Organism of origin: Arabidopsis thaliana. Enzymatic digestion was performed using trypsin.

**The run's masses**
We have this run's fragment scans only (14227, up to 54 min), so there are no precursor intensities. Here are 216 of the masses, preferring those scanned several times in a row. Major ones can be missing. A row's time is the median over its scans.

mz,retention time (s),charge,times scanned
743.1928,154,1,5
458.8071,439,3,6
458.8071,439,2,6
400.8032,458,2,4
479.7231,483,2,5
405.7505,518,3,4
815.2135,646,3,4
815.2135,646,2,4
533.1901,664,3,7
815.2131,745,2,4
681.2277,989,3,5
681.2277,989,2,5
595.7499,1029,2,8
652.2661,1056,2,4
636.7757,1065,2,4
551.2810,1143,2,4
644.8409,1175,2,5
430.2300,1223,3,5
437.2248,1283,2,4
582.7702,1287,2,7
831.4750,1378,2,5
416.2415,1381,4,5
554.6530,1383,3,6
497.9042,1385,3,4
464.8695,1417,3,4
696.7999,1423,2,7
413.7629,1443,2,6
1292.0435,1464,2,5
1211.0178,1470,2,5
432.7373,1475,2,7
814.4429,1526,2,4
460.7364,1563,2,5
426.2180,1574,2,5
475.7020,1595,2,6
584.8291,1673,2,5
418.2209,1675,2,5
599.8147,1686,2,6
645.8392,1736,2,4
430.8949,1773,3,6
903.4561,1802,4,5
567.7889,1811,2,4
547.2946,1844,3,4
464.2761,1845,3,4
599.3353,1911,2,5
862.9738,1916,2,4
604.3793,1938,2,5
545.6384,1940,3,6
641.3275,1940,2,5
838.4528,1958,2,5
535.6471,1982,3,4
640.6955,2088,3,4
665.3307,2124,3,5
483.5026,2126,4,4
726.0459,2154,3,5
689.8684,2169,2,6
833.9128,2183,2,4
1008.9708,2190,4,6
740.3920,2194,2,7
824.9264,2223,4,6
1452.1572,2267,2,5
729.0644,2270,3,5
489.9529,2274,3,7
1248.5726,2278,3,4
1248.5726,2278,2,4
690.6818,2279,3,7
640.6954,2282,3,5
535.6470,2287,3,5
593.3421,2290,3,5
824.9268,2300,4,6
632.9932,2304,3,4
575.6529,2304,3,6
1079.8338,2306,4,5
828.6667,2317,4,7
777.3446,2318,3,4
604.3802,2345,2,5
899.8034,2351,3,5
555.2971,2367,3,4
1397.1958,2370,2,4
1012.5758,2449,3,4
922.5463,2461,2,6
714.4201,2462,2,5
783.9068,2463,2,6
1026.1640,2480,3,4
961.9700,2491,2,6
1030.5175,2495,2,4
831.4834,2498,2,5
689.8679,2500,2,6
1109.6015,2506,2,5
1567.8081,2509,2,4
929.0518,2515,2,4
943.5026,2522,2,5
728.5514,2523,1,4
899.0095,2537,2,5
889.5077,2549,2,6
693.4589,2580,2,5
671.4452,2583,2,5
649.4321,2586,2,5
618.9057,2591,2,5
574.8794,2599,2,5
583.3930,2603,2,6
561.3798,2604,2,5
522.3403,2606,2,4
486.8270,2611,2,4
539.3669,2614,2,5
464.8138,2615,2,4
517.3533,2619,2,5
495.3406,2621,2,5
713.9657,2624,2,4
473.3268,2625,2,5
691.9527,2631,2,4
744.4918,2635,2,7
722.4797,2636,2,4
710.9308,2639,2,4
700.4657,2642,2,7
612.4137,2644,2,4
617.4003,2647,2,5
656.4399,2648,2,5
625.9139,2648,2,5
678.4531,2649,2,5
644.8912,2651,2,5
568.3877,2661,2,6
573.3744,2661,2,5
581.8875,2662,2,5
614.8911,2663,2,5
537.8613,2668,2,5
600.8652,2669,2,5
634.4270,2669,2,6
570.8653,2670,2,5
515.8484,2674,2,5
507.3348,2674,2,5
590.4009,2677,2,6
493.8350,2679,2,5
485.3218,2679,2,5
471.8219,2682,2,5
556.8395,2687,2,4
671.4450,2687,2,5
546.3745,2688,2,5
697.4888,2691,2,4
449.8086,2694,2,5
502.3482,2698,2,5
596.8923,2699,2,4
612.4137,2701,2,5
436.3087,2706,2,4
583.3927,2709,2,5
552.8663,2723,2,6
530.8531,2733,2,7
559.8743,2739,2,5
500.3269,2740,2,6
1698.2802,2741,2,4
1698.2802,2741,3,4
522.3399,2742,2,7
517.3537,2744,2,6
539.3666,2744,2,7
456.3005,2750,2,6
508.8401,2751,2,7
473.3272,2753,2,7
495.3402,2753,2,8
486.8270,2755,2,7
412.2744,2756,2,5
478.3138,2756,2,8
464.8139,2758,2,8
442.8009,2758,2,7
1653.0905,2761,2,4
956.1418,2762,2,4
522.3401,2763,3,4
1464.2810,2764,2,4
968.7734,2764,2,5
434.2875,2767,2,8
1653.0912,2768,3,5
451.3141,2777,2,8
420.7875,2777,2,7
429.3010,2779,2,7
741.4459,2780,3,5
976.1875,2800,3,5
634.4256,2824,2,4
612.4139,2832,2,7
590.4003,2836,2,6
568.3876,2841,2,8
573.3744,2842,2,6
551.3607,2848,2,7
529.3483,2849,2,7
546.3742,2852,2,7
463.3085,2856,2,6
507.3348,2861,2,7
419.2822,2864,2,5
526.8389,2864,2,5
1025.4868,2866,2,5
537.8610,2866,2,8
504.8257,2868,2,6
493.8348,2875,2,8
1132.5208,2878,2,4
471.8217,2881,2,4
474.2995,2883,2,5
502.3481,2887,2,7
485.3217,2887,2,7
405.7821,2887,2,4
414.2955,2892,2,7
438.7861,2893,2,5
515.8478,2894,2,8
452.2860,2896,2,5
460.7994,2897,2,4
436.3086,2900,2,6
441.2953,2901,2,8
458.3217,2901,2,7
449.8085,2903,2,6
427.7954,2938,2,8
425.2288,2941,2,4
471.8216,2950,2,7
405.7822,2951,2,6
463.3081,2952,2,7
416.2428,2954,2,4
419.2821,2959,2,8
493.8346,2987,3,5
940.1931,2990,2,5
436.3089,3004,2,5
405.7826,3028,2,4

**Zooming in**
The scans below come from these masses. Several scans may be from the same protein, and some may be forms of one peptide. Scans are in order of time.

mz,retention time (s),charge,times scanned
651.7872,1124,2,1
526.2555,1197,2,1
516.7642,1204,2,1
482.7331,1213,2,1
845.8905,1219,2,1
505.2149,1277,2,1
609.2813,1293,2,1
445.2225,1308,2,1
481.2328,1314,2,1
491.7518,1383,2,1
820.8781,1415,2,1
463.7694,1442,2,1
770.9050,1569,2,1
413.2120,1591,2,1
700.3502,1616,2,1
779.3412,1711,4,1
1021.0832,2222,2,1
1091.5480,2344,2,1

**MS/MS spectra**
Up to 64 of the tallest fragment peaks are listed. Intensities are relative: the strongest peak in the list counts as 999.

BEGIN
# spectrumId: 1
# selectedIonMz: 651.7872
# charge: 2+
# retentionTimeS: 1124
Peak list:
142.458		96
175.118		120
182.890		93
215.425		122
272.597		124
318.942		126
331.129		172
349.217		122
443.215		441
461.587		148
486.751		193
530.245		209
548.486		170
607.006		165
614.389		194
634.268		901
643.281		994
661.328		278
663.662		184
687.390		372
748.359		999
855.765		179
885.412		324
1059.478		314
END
Top hit: NESSHSQETQR [very strong, 99%]
Source protein: Protein MODIFIER OF SNC1 1 (MOS1, Q9SB63)
What each peak is: y1 175.118, y5 661.328, y6 748.359, y7 885.412, y7++ 443.215, y9 1059.478, y9++ 530.245, b3 331.129, parent-NH3++ 643.281

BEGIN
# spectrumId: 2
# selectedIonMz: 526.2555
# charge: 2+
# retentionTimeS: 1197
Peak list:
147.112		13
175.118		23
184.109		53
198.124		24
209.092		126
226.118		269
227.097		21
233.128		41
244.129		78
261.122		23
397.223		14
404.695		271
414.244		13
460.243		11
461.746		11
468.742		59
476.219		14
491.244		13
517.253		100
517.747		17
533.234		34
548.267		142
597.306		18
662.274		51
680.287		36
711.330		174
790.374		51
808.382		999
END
Top hit: DKPYGSQEK [very strong, 99%]
Source protein: Protein MODIFIER OF SNC1 1 (MOS1, Q9SB63)
What each peak is: y1 147.112, y4 491.244, y5 548.267, y6 711.330, y7 808.382, y7++ 404.695, y8++ 468.742, b2 244.129, y7-H2O 790.374, b2-H2O 226.118, parent-H2O++ 517.253, parent-NH3++ 517.747, internal-PY-CO 233.128, internal-PY 261.122, internal-PYGSQ 533.234, internal-PYGSQE 662.274

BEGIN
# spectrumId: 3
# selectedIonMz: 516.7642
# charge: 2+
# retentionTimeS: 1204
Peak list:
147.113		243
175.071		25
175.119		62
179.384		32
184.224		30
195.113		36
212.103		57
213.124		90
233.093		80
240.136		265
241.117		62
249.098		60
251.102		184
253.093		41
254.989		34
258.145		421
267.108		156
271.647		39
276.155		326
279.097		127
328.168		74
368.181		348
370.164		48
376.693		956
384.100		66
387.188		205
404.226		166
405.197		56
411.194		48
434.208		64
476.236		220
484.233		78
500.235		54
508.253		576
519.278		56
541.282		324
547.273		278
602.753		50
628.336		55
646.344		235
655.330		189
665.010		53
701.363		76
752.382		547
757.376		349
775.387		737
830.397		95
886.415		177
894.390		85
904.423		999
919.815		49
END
Top hit: KEEVAAEEK [very strong, 99%]
Source protein: hypothetical protein (AN1_LOCUS11365, A0A654FDI6)
What each peak is: y1 147.113, y2 276.155, y3 405.197, y4 476.236, y5 547.273, y6 646.344, y7 775.387, y8 904.423, b2 258.145, b3 387.188, b6 628.336, b7 757.376, b8 886.415, b2-H2O 240.136, b2-NH3 241.117, b3-NH3 370.164, parent-NH3++ 508.253

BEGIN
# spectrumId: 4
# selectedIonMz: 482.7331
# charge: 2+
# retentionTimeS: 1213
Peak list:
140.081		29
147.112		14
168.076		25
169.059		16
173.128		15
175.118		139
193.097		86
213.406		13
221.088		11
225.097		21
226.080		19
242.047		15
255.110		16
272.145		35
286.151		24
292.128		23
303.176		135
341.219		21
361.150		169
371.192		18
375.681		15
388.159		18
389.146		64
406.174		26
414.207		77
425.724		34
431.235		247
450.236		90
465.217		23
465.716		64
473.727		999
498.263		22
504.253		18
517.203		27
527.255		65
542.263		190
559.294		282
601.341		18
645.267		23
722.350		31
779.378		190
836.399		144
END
Top hit: QGGYQQQR [very strong, 99%]
Source protein: Protein MODIFIER OF SNC1 1 (MOS1, Q9SB63)
What each peak is: y1 175.118, y2 303.176, y3 431.235, y4 559.294, y5 722.350, y6 779.378, y7 836.399, b4 406.174, y2-NH3 286.151, y3-NH3 414.207, y4-NH3 542.263, b2-H2O 168.076, b2-NH3 169.059, b3-H2O 225.097, b3-NH3 226.080, b4-H2O 388.159, b4-NH3 389.146, b5-NH3 517.203, b6-NH3 645.267, parent-H2O++ 473.727, internal-YQ 292.128

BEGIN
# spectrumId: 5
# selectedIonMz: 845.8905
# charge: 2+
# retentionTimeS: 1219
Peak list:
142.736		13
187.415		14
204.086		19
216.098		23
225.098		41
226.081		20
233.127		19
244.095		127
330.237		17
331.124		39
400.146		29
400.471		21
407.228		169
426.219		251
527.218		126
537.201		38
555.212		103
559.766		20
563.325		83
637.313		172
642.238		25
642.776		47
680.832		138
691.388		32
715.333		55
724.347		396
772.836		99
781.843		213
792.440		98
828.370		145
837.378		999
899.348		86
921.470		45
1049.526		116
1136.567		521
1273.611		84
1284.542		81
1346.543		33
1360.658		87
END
Relative to scan 1, the neutral mass is about 388.21 Da heavier. Shared peaks include scan 1's b3. Shifted by that mass, divided by the ion's charge: that scan's y1 to 563.325 (y4 here), y5 to 1049.526 (y8 here), y6 to 1136.567 (y9 here), y7 to 1273.611 (y10 here), y7++ to 637.313 (y10++ here).
Top hit: NESSHSQETQRPYK [very strong, 99%]
Source protein: Protein MODIFIER OF SNC1 1 (MOS1, Q9SB63)
What each peak is: y3 407.228, y4 563.325, y5 691.388, y6 792.440, y7 921.470, y8 1049.526, y9 1136.567, y10 1273.611, y10++ 637.313, y11 1360.658, y11++ 680.832, y12++ 724.347, b2 244.095, b3 331.124, b5 555.212, b6 642.238, b8 899.348, b11 1284.542, b11++ 642.776, b13++ 772.836, y12-H2O++ 715.333, b2-H2O 226.081, b4-H2O 400.146, b5-H2O 537.201, a2 216.098, a5 527.218, parent-NH3++ 837.378, internal-SH 225.098

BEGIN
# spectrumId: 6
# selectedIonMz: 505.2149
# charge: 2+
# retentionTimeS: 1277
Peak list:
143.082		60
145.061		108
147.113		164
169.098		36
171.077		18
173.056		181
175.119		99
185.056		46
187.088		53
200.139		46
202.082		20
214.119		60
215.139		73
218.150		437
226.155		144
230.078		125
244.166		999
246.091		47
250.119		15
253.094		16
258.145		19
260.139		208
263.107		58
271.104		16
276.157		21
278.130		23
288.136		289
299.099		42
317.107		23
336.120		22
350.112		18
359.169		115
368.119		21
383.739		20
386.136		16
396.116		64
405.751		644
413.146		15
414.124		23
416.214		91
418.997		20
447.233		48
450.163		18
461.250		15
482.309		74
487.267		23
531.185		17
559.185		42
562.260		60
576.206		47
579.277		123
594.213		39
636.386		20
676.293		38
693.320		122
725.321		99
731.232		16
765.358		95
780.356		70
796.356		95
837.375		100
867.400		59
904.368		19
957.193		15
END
Top hit: DGGSNYGDPK [very strong, 99%]
Source protein: Protein MODIFIER OF SNC1 1 (MOS1, Q9SB63)
What each peak is: y1 147.113, y2 244.166, y4 416.214, y5 579.277, y6 693.320, y7 780.356, y8 837.375, b2 173.056, b3 230.078, b4 317.107, b6 594.213, y2-H2O 226.155, y6-NH3 676.293, b4-H2O 299.099, b5-H2O 413.146, b5-NH3 414.124, b6-H2O 576.206, a2 145.061, a3 202.082, internal-YGD 336.120, internal-NYGD 450.163

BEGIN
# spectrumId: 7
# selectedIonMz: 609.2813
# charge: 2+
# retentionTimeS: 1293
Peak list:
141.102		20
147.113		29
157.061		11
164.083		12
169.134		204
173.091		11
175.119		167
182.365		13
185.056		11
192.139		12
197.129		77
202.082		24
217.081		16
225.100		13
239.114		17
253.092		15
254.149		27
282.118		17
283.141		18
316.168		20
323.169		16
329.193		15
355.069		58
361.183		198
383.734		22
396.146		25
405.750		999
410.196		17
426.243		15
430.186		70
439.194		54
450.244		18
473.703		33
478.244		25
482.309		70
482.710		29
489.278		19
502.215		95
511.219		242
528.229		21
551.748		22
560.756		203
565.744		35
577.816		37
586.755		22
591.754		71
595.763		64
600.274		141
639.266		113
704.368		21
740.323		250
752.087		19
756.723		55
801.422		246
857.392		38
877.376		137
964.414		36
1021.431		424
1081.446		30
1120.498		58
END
Top hit: PVGSHTYDGER [very strong, 99%]
Source protein: Protein MODIFIER OF SNC1 1 (MOS1, Q9SB63)
What each peak is: y1 175.119, y3 361.183, y5 639.266, y6 740.323, y7 877.376, y7++ 439.194, y8 964.414, y8++ 482.710, y9 1021.431, y9++ 511.219, y10 1120.498, y10++ 560.756, b2 197.129, b3 254.149, b5 478.244, b8 857.392, y7-H2O++ 430.186, y8-H2O++ 473.703, y9-H2O++ 502.215, y10-H2O++ 551.748, b4-H2O 323.169, a2 169.134, a5 450.244, parent-H2O++ 600.274, internal-SH 225.100, internal-HT 239.114, internal-GSH 282.118

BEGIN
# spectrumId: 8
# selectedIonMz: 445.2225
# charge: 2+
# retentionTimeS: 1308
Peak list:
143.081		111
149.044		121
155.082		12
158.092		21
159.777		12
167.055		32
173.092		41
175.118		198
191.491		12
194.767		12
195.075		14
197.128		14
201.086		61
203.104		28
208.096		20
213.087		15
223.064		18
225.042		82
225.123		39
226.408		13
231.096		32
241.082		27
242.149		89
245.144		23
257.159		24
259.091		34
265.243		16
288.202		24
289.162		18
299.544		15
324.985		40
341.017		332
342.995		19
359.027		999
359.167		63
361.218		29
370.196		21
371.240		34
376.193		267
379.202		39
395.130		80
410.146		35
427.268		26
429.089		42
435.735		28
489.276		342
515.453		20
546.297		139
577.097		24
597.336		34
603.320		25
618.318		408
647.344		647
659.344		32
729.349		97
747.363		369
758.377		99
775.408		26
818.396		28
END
Top hit: AAEELSNR [very strong, 99%]
Source protein: Zinc finger CCCH domain-containing protein 25 (At2g29580, Q9ZW36)
What each peak is: y1 175.118, y2 289.162, y3 376.193, y4 489.276, y4++ 245.144, y5 618.318, y6 747.363, y7 818.396, b2 143.081, y1-NH3 158.092, y3-NH3 359.167, y6-H2O 729.349
Looks chimeric with: LQTGQSVR (2+, m/z 444.75): b2 242.149, y3 361.218, y5 546.297, y6 647.344, y7 775.408

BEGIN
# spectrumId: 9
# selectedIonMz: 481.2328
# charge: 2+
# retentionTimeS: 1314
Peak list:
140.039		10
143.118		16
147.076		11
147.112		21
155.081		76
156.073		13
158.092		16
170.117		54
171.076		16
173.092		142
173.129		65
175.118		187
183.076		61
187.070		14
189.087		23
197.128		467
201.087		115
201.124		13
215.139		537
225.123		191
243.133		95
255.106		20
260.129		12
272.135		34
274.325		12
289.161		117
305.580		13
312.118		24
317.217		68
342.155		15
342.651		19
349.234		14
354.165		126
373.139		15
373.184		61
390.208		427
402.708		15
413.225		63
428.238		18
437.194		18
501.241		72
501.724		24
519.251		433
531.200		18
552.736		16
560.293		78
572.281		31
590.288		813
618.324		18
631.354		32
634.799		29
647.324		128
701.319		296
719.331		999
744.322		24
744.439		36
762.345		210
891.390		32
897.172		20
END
Top hit: EIEAETNR [very strong, 99%]
Source protein: Dynamin-related protein 3B (DRP3B, Q8LFT2) (or a close relative)
What each peak is: y1 175.118, y2 289.161, y3 390.208, y4 519.251, y4++ 260.129, y5 590.288, y6 719.331, b2 243.133, y1-NH3 158.092, y2-NH3 272.135, y3-NH3 373.184, y4-H2O 501.241, y5-H2O 572.281, y6-H2O 701.319, b2-H2O 225.123, b3-H2O 354.165, a2 215.139, internal-EA-CO 173.092, internal-EA-H2O 183.076, internal-EA 201.087

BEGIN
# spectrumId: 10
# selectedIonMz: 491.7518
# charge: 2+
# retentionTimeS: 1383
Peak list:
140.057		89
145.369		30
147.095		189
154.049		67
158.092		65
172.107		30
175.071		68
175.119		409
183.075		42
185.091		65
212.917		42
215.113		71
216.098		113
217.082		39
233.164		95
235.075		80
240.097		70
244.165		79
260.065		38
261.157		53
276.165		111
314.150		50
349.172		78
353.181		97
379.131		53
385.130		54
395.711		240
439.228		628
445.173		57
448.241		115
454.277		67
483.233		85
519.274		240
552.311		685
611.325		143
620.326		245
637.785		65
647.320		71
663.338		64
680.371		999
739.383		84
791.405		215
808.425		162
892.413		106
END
Top hit: SSQQIYTR [very strong, 99%]
Source protein: Small ribosomal subunit protein eS25y (RPS25B, Q9SIK2) (or a close relative)
What each peak is: y1 175.119, y2 276.165, y3 439.228, y4 552.311, y5 680.371, y6 808.425, b2 175.071, y1-NH3 158.092, y5-NH3 663.338, y6-NH3 791.405, y6-H2O++ 395.711, parent-NH3++ 483.233, internal-SQ 216.098

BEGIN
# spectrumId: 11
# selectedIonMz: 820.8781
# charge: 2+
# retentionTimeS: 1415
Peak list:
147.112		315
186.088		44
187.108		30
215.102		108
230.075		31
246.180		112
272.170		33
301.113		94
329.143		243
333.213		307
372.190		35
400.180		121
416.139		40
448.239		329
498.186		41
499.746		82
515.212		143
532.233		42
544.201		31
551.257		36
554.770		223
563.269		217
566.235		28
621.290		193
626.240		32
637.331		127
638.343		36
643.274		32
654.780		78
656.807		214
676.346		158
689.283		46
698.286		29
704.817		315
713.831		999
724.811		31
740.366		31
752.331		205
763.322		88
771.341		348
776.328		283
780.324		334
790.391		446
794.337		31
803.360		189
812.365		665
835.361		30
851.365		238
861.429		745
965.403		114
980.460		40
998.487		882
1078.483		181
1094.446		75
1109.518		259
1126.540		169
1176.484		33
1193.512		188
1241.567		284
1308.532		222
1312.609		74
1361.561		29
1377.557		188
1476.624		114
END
Top hit: VDNADQHANLDDSVK [very strong, 99%]
Source protein: Peptidyl-prolyl cis-trans isomerase CYP63 (CYP63, Q9LY75)
What each peak is: y1 147.112, y2 246.180, y3 333.213, y4 448.239, y5 563.269, y6 676.346, y7 790.391, y8 861.429, y9 998.487, y9++ 499.746, y10 1126.540, y11 1241.567, y11++ 621.290, y12 1312.609, y12++ 656.807, y13++ 713.831, y14++ 771.341, b2 215.102, b3 329.143, b4 400.180, b5 515.212, b6 643.274, b7 780.324, b8 851.365, b9 965.403, b10 1078.483, b11 1193.512, b12 1308.532, b12++ 654.780, b13++ 698.286, y10-NH3 1109.518, y10-H2O++ 554.770, y13-H2O++ 704.817, b5-NH3 498.186, b6-NH3 626.240, b11-NH3 1176.484, b13-H2O 1377.557, b13-H2O++ 689.283, b14-H2O 1476.624, a2 187.108, a7 752.331, parent-NH3++ 812.365, internal-NA 186.088, internal-DN 230.075, internal-DNA 301.113, internal-DNAD 416.139

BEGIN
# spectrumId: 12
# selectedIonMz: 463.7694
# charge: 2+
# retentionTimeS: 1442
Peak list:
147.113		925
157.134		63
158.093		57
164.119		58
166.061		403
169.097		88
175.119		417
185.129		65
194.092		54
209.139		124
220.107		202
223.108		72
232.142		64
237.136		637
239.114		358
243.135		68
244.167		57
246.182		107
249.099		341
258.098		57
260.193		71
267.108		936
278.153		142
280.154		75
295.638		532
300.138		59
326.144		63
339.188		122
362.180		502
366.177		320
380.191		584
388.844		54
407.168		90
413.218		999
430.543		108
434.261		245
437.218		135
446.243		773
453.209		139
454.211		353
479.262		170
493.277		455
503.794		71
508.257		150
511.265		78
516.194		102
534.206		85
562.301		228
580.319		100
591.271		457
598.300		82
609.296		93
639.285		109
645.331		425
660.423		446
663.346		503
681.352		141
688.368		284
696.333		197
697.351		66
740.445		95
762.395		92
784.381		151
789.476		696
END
Top hit: HELISTVK [very strong, 99%]
Source protein: hypothetical protein (AN1_LOCUS11365, A0A654FDI6)
What each peak is: y1 147.113, y2 246.182, y4 434.261, y6 660.423, y7 789.476, b2 267.108, b3 380.191, b4 493.277, b5 580.319, b6 681.352, b2-H2O 249.099, b3-H2O 362.180, b5-H2O 562.301, b6-H2O 663.346, a2 239.114, internal-EL 243.135

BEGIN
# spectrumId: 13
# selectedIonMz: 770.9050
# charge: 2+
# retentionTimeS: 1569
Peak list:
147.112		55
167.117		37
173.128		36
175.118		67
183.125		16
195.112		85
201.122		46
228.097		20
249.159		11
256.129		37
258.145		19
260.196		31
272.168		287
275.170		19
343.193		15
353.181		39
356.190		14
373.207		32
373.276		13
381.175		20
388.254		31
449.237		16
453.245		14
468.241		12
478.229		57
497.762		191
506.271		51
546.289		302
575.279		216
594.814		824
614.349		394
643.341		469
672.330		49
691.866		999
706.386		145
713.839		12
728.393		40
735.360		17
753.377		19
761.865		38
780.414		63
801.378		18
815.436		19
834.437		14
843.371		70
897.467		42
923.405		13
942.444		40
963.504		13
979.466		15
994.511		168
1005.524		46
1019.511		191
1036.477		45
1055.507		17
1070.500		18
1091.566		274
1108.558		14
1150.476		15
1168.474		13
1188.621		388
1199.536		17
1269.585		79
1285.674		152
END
Top hit: none found

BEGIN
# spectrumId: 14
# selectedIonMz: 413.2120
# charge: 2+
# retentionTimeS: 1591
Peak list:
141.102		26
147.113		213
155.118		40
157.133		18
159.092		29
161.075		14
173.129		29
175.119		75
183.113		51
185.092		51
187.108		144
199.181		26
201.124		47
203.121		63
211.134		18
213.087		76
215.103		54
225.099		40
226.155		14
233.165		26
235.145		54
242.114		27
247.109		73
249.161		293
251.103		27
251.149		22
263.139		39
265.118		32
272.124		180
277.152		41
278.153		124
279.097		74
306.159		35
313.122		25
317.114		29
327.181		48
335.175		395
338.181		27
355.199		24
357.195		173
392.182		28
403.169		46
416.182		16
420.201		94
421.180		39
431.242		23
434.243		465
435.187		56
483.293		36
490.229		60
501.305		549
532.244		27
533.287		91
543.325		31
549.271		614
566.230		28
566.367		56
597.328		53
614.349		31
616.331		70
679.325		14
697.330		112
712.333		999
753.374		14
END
Top hit: IYDVGMK [very strong, 99%]
Source protein: Large ribosomal subunit protein uL16z (RPL10A, Q93VT9) (or a close relative)
What each peak is: y1 147.113, y2 278.153, y3 335.175, y4 434.243, y5 549.271, y6 712.333, b2 277.152, b3 392.182, y5-NH3 532.244, a2 249.161, internal-DV-CO 187.108, internal-DV 215.103, internal-YD-CO 251.103, internal-DVG 272.124, internal-YD 279.097, internal-YDVG 435.187

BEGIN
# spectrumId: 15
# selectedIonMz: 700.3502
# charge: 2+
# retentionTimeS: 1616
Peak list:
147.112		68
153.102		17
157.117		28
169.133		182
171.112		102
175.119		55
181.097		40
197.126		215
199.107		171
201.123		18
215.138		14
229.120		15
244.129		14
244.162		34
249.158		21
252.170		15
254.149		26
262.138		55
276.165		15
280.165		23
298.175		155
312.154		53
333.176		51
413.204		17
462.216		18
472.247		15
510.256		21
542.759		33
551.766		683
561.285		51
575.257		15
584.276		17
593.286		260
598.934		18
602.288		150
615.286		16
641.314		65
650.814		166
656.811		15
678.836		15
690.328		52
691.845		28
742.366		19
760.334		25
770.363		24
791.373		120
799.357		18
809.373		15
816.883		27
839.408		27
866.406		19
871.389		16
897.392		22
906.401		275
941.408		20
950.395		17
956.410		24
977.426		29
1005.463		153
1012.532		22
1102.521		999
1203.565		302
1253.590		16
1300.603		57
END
Top hit: VPTPVDTEVEADK [very strong, 99%]
Source protein: Twinkle homolog protein, chloroplastic/mitochondrial (At1g30680, B5X582)
What each peak is: y1 147.112, y2 262.138, y3 333.176, y4 462.216, y5 561.285, y6 690.328, y7 791.373, y8 906.401, y9 1005.463, y10 1102.521, y10++ 551.766, y11 1203.565, y11++ 602.288, y12 1300.603, y12++ 650.814, b2 197.126, b3 298.175, b8 839.408, b12 1253.590, y2-H2O 244.129, y10-H2O++ 542.759, y11-H2O++ 593.286, b3-H2O 280.165, a2 169.133, parent-NH3++ 691.845, internal-PT-CO 171.112, internal-PT-H2O 181.097, internal-PT 199.107, internal-PVD 312.154, internal-PTPVD 510.256, internal-PVDTEV 641.314

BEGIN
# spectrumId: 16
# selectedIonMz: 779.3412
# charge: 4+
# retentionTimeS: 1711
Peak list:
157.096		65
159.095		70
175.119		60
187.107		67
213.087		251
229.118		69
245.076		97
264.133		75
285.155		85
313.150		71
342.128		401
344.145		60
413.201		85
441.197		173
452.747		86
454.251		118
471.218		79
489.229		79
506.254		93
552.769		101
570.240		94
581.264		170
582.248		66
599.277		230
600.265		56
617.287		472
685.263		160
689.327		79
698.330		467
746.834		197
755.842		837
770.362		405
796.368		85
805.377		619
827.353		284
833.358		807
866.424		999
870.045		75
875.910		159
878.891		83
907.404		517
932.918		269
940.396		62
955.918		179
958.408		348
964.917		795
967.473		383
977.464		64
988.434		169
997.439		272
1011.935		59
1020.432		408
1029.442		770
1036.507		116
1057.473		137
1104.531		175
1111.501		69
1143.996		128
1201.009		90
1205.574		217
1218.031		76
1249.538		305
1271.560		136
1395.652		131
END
Top hit: VGSSSAQPDEVEDGM[+15.9949]VDGSFHTPEWHAAR [very strong, 99%]
Source protein: Uncharacterized protein (AN1_LOCUS16360, A0A654FJB8)
What each peak is: y1 175.119, y4 454.251, y7 866.424, y8 967.473, y9 1104.531, y9++ 552.769, y12 1395.652, y12++ 698.330, y13++ 755.842, y14++ 805.377, y15++ 878.891, y16++ 907.404, y17++ 964.917, y18++ 1029.442, y21++ 1201.009, y22++ 1249.538, y22+++ 833.358, b2 157.096, b6 489.229, b7 617.287, b10 958.408, b11 1057.473, y12-H2O++ 689.327, y13-H2O++ 746.834, y14-H2O++ 796.368, y17-CH4SO++ 932.918, y17-H2O++ 955.918, y18-CH4SO++ 997.439, y18-H2O++ 1020.432, b4-H2O 313.150, b6-H2O 471.218, b7-H2O 599.277, b7-NH3 600.265, b10-H2O 940.396, internal-PD 213.087, internal-EV 229.118, internal-DE 245.076, internal-PDE 342.128, internal-DEV 344.145, internal-PDEV 441.197, internal-PDEVE 570.240, internal-PDEVED 685.263

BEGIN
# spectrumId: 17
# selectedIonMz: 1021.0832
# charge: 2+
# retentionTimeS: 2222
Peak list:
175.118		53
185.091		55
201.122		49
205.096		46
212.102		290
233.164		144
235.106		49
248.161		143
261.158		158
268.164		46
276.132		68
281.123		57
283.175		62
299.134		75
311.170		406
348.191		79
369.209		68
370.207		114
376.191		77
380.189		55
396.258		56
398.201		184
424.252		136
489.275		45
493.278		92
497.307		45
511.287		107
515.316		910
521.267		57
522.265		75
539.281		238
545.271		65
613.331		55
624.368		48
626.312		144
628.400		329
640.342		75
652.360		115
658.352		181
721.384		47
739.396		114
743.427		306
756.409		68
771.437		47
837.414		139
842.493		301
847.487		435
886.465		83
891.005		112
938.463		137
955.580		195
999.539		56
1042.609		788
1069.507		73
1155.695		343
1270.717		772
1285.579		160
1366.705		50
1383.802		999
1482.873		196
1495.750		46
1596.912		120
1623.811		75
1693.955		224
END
Top hit: IFSPNVLDISLVDLPGITK [very strong, 99%]
Source protein: Dynamin-related protein 3B (DRP3B, Q8LFT2)
What each peak is: y2 248.161, y5 515.316, y6 628.400, y7 743.427, y8 842.493, y9 955.580, y10 1042.609, y11 1155.695, y12 1270.717, y13 1383.802, y14 1482.873, y15 1596.912, y16 1693.955, y16++ 847.487, y17++ 891.005, b2 261.158, b3 348.191, b6 658.352, b7 771.437, b8 886.465, b9 999.539, y5-H2O 497.307, b6-H2O 640.342, a2 233.164, internal-SP 185.091, internal-IS 201.122, internal-PN 212.102, internal-FS 235.106, internal-LPG 268.164, internal-SPN-H2O 281.123, internal-SPN 299.134, internal-PNV 311.170, internal-PGIT 369.209, internal-SPNV 398.201, internal-PNVL 424.252, internal-PNVLD 539.281, internal-PNVLDI 652.360

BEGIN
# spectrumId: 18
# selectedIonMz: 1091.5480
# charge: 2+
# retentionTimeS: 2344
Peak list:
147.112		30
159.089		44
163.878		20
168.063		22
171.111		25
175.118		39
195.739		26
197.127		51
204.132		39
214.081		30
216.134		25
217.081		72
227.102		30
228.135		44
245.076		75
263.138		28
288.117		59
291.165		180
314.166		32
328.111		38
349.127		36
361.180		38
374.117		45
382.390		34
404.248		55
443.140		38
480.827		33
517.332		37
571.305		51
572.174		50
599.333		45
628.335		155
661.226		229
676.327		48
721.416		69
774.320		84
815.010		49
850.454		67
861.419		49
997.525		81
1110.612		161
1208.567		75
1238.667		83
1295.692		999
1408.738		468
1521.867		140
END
Top hit: DEESEALLGQLFEGFLLSGK [very strong, 99%]
Source protein: Nuclear pore complex protein NUP133 (NUP133, F4IGA5)
What each peak is: y1 147.112, y2 204.132, y3 291.165, y4 404.248, y5 517.332, y7 721.416, y8 850.454, y9 997.525, y10 1110.612, y11 1238.667, y12 1295.692, y14 1521.867, b2 245.076, b3 374.117, b6 661.226, b7 774.320, b4-H2O 443.140, b5-H2O 572.174, a2 217.081, internal-LG 171.111, internal-SEA 288.117

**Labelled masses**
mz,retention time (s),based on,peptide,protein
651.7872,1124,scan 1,NESSHSQETQR,MOS1
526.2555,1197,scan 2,DKPYGSQEK,MOS1
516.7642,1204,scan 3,KEEVAAEEK,hypothetical protein (A0A654FDI6)
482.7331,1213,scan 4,QGGYQQQR,MOS1
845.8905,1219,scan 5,NESSHSQETQRPYK,MOS1
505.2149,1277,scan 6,DGGSNYGDPK,MOS1
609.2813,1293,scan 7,PVGSHTYDGER,MOS1
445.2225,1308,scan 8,AAEELSNR,At2g29580
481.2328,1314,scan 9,EIEAETNR,DRP3B (or a close relative)
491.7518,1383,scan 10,SSQQIYTR,RPS25B (or a close relative)
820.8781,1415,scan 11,VDNADQHANLDDSVK,CYP63
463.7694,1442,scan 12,HELISTVK,hypothetical protein (A0A654FDI6)
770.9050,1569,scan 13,unknown,-
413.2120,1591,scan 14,IYDVGMK,RPL10A (or a close relative)
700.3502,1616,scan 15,VPTPVDTEVEADK,At1g30680
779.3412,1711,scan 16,VGSSSAQPDEVEDGM[+15.9949]VDGSFHTPEWHAAR,Uncharacterized protein (A0A654FJB8)
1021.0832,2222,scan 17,IFSPNVLDISLVDLPGITK,DRP3B
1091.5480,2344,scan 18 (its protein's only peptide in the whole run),DEESEALLGQLFEGFLLSGK,NUP133 (rests on one peptide)

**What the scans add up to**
- Scans 1, 2, 4, 5, 6 and 7: 6 peptides of Protein MODIFIER OF SNC1 1 (MOS1, Q9SB63). These scans cover residues 426-439, 1184-1193, 1249-1257, 1353-1363 and 1389-1396 of its 1412 residues.
- Scans 3 and 12: 2 peptides of hypothetical protein (AN1_LOCUS11365, A0A654FDI6). These scans cover residues 544-552 and 667-674 of its 713 residues.
- Scans 9 and 17: 2 peptides of Dynamin-related protein 3B (DRP3B, Q8LFT2). These scans cover residues 121-128 and 145-163 of its 780 residues. 1 of the peptides could also come from a close relative.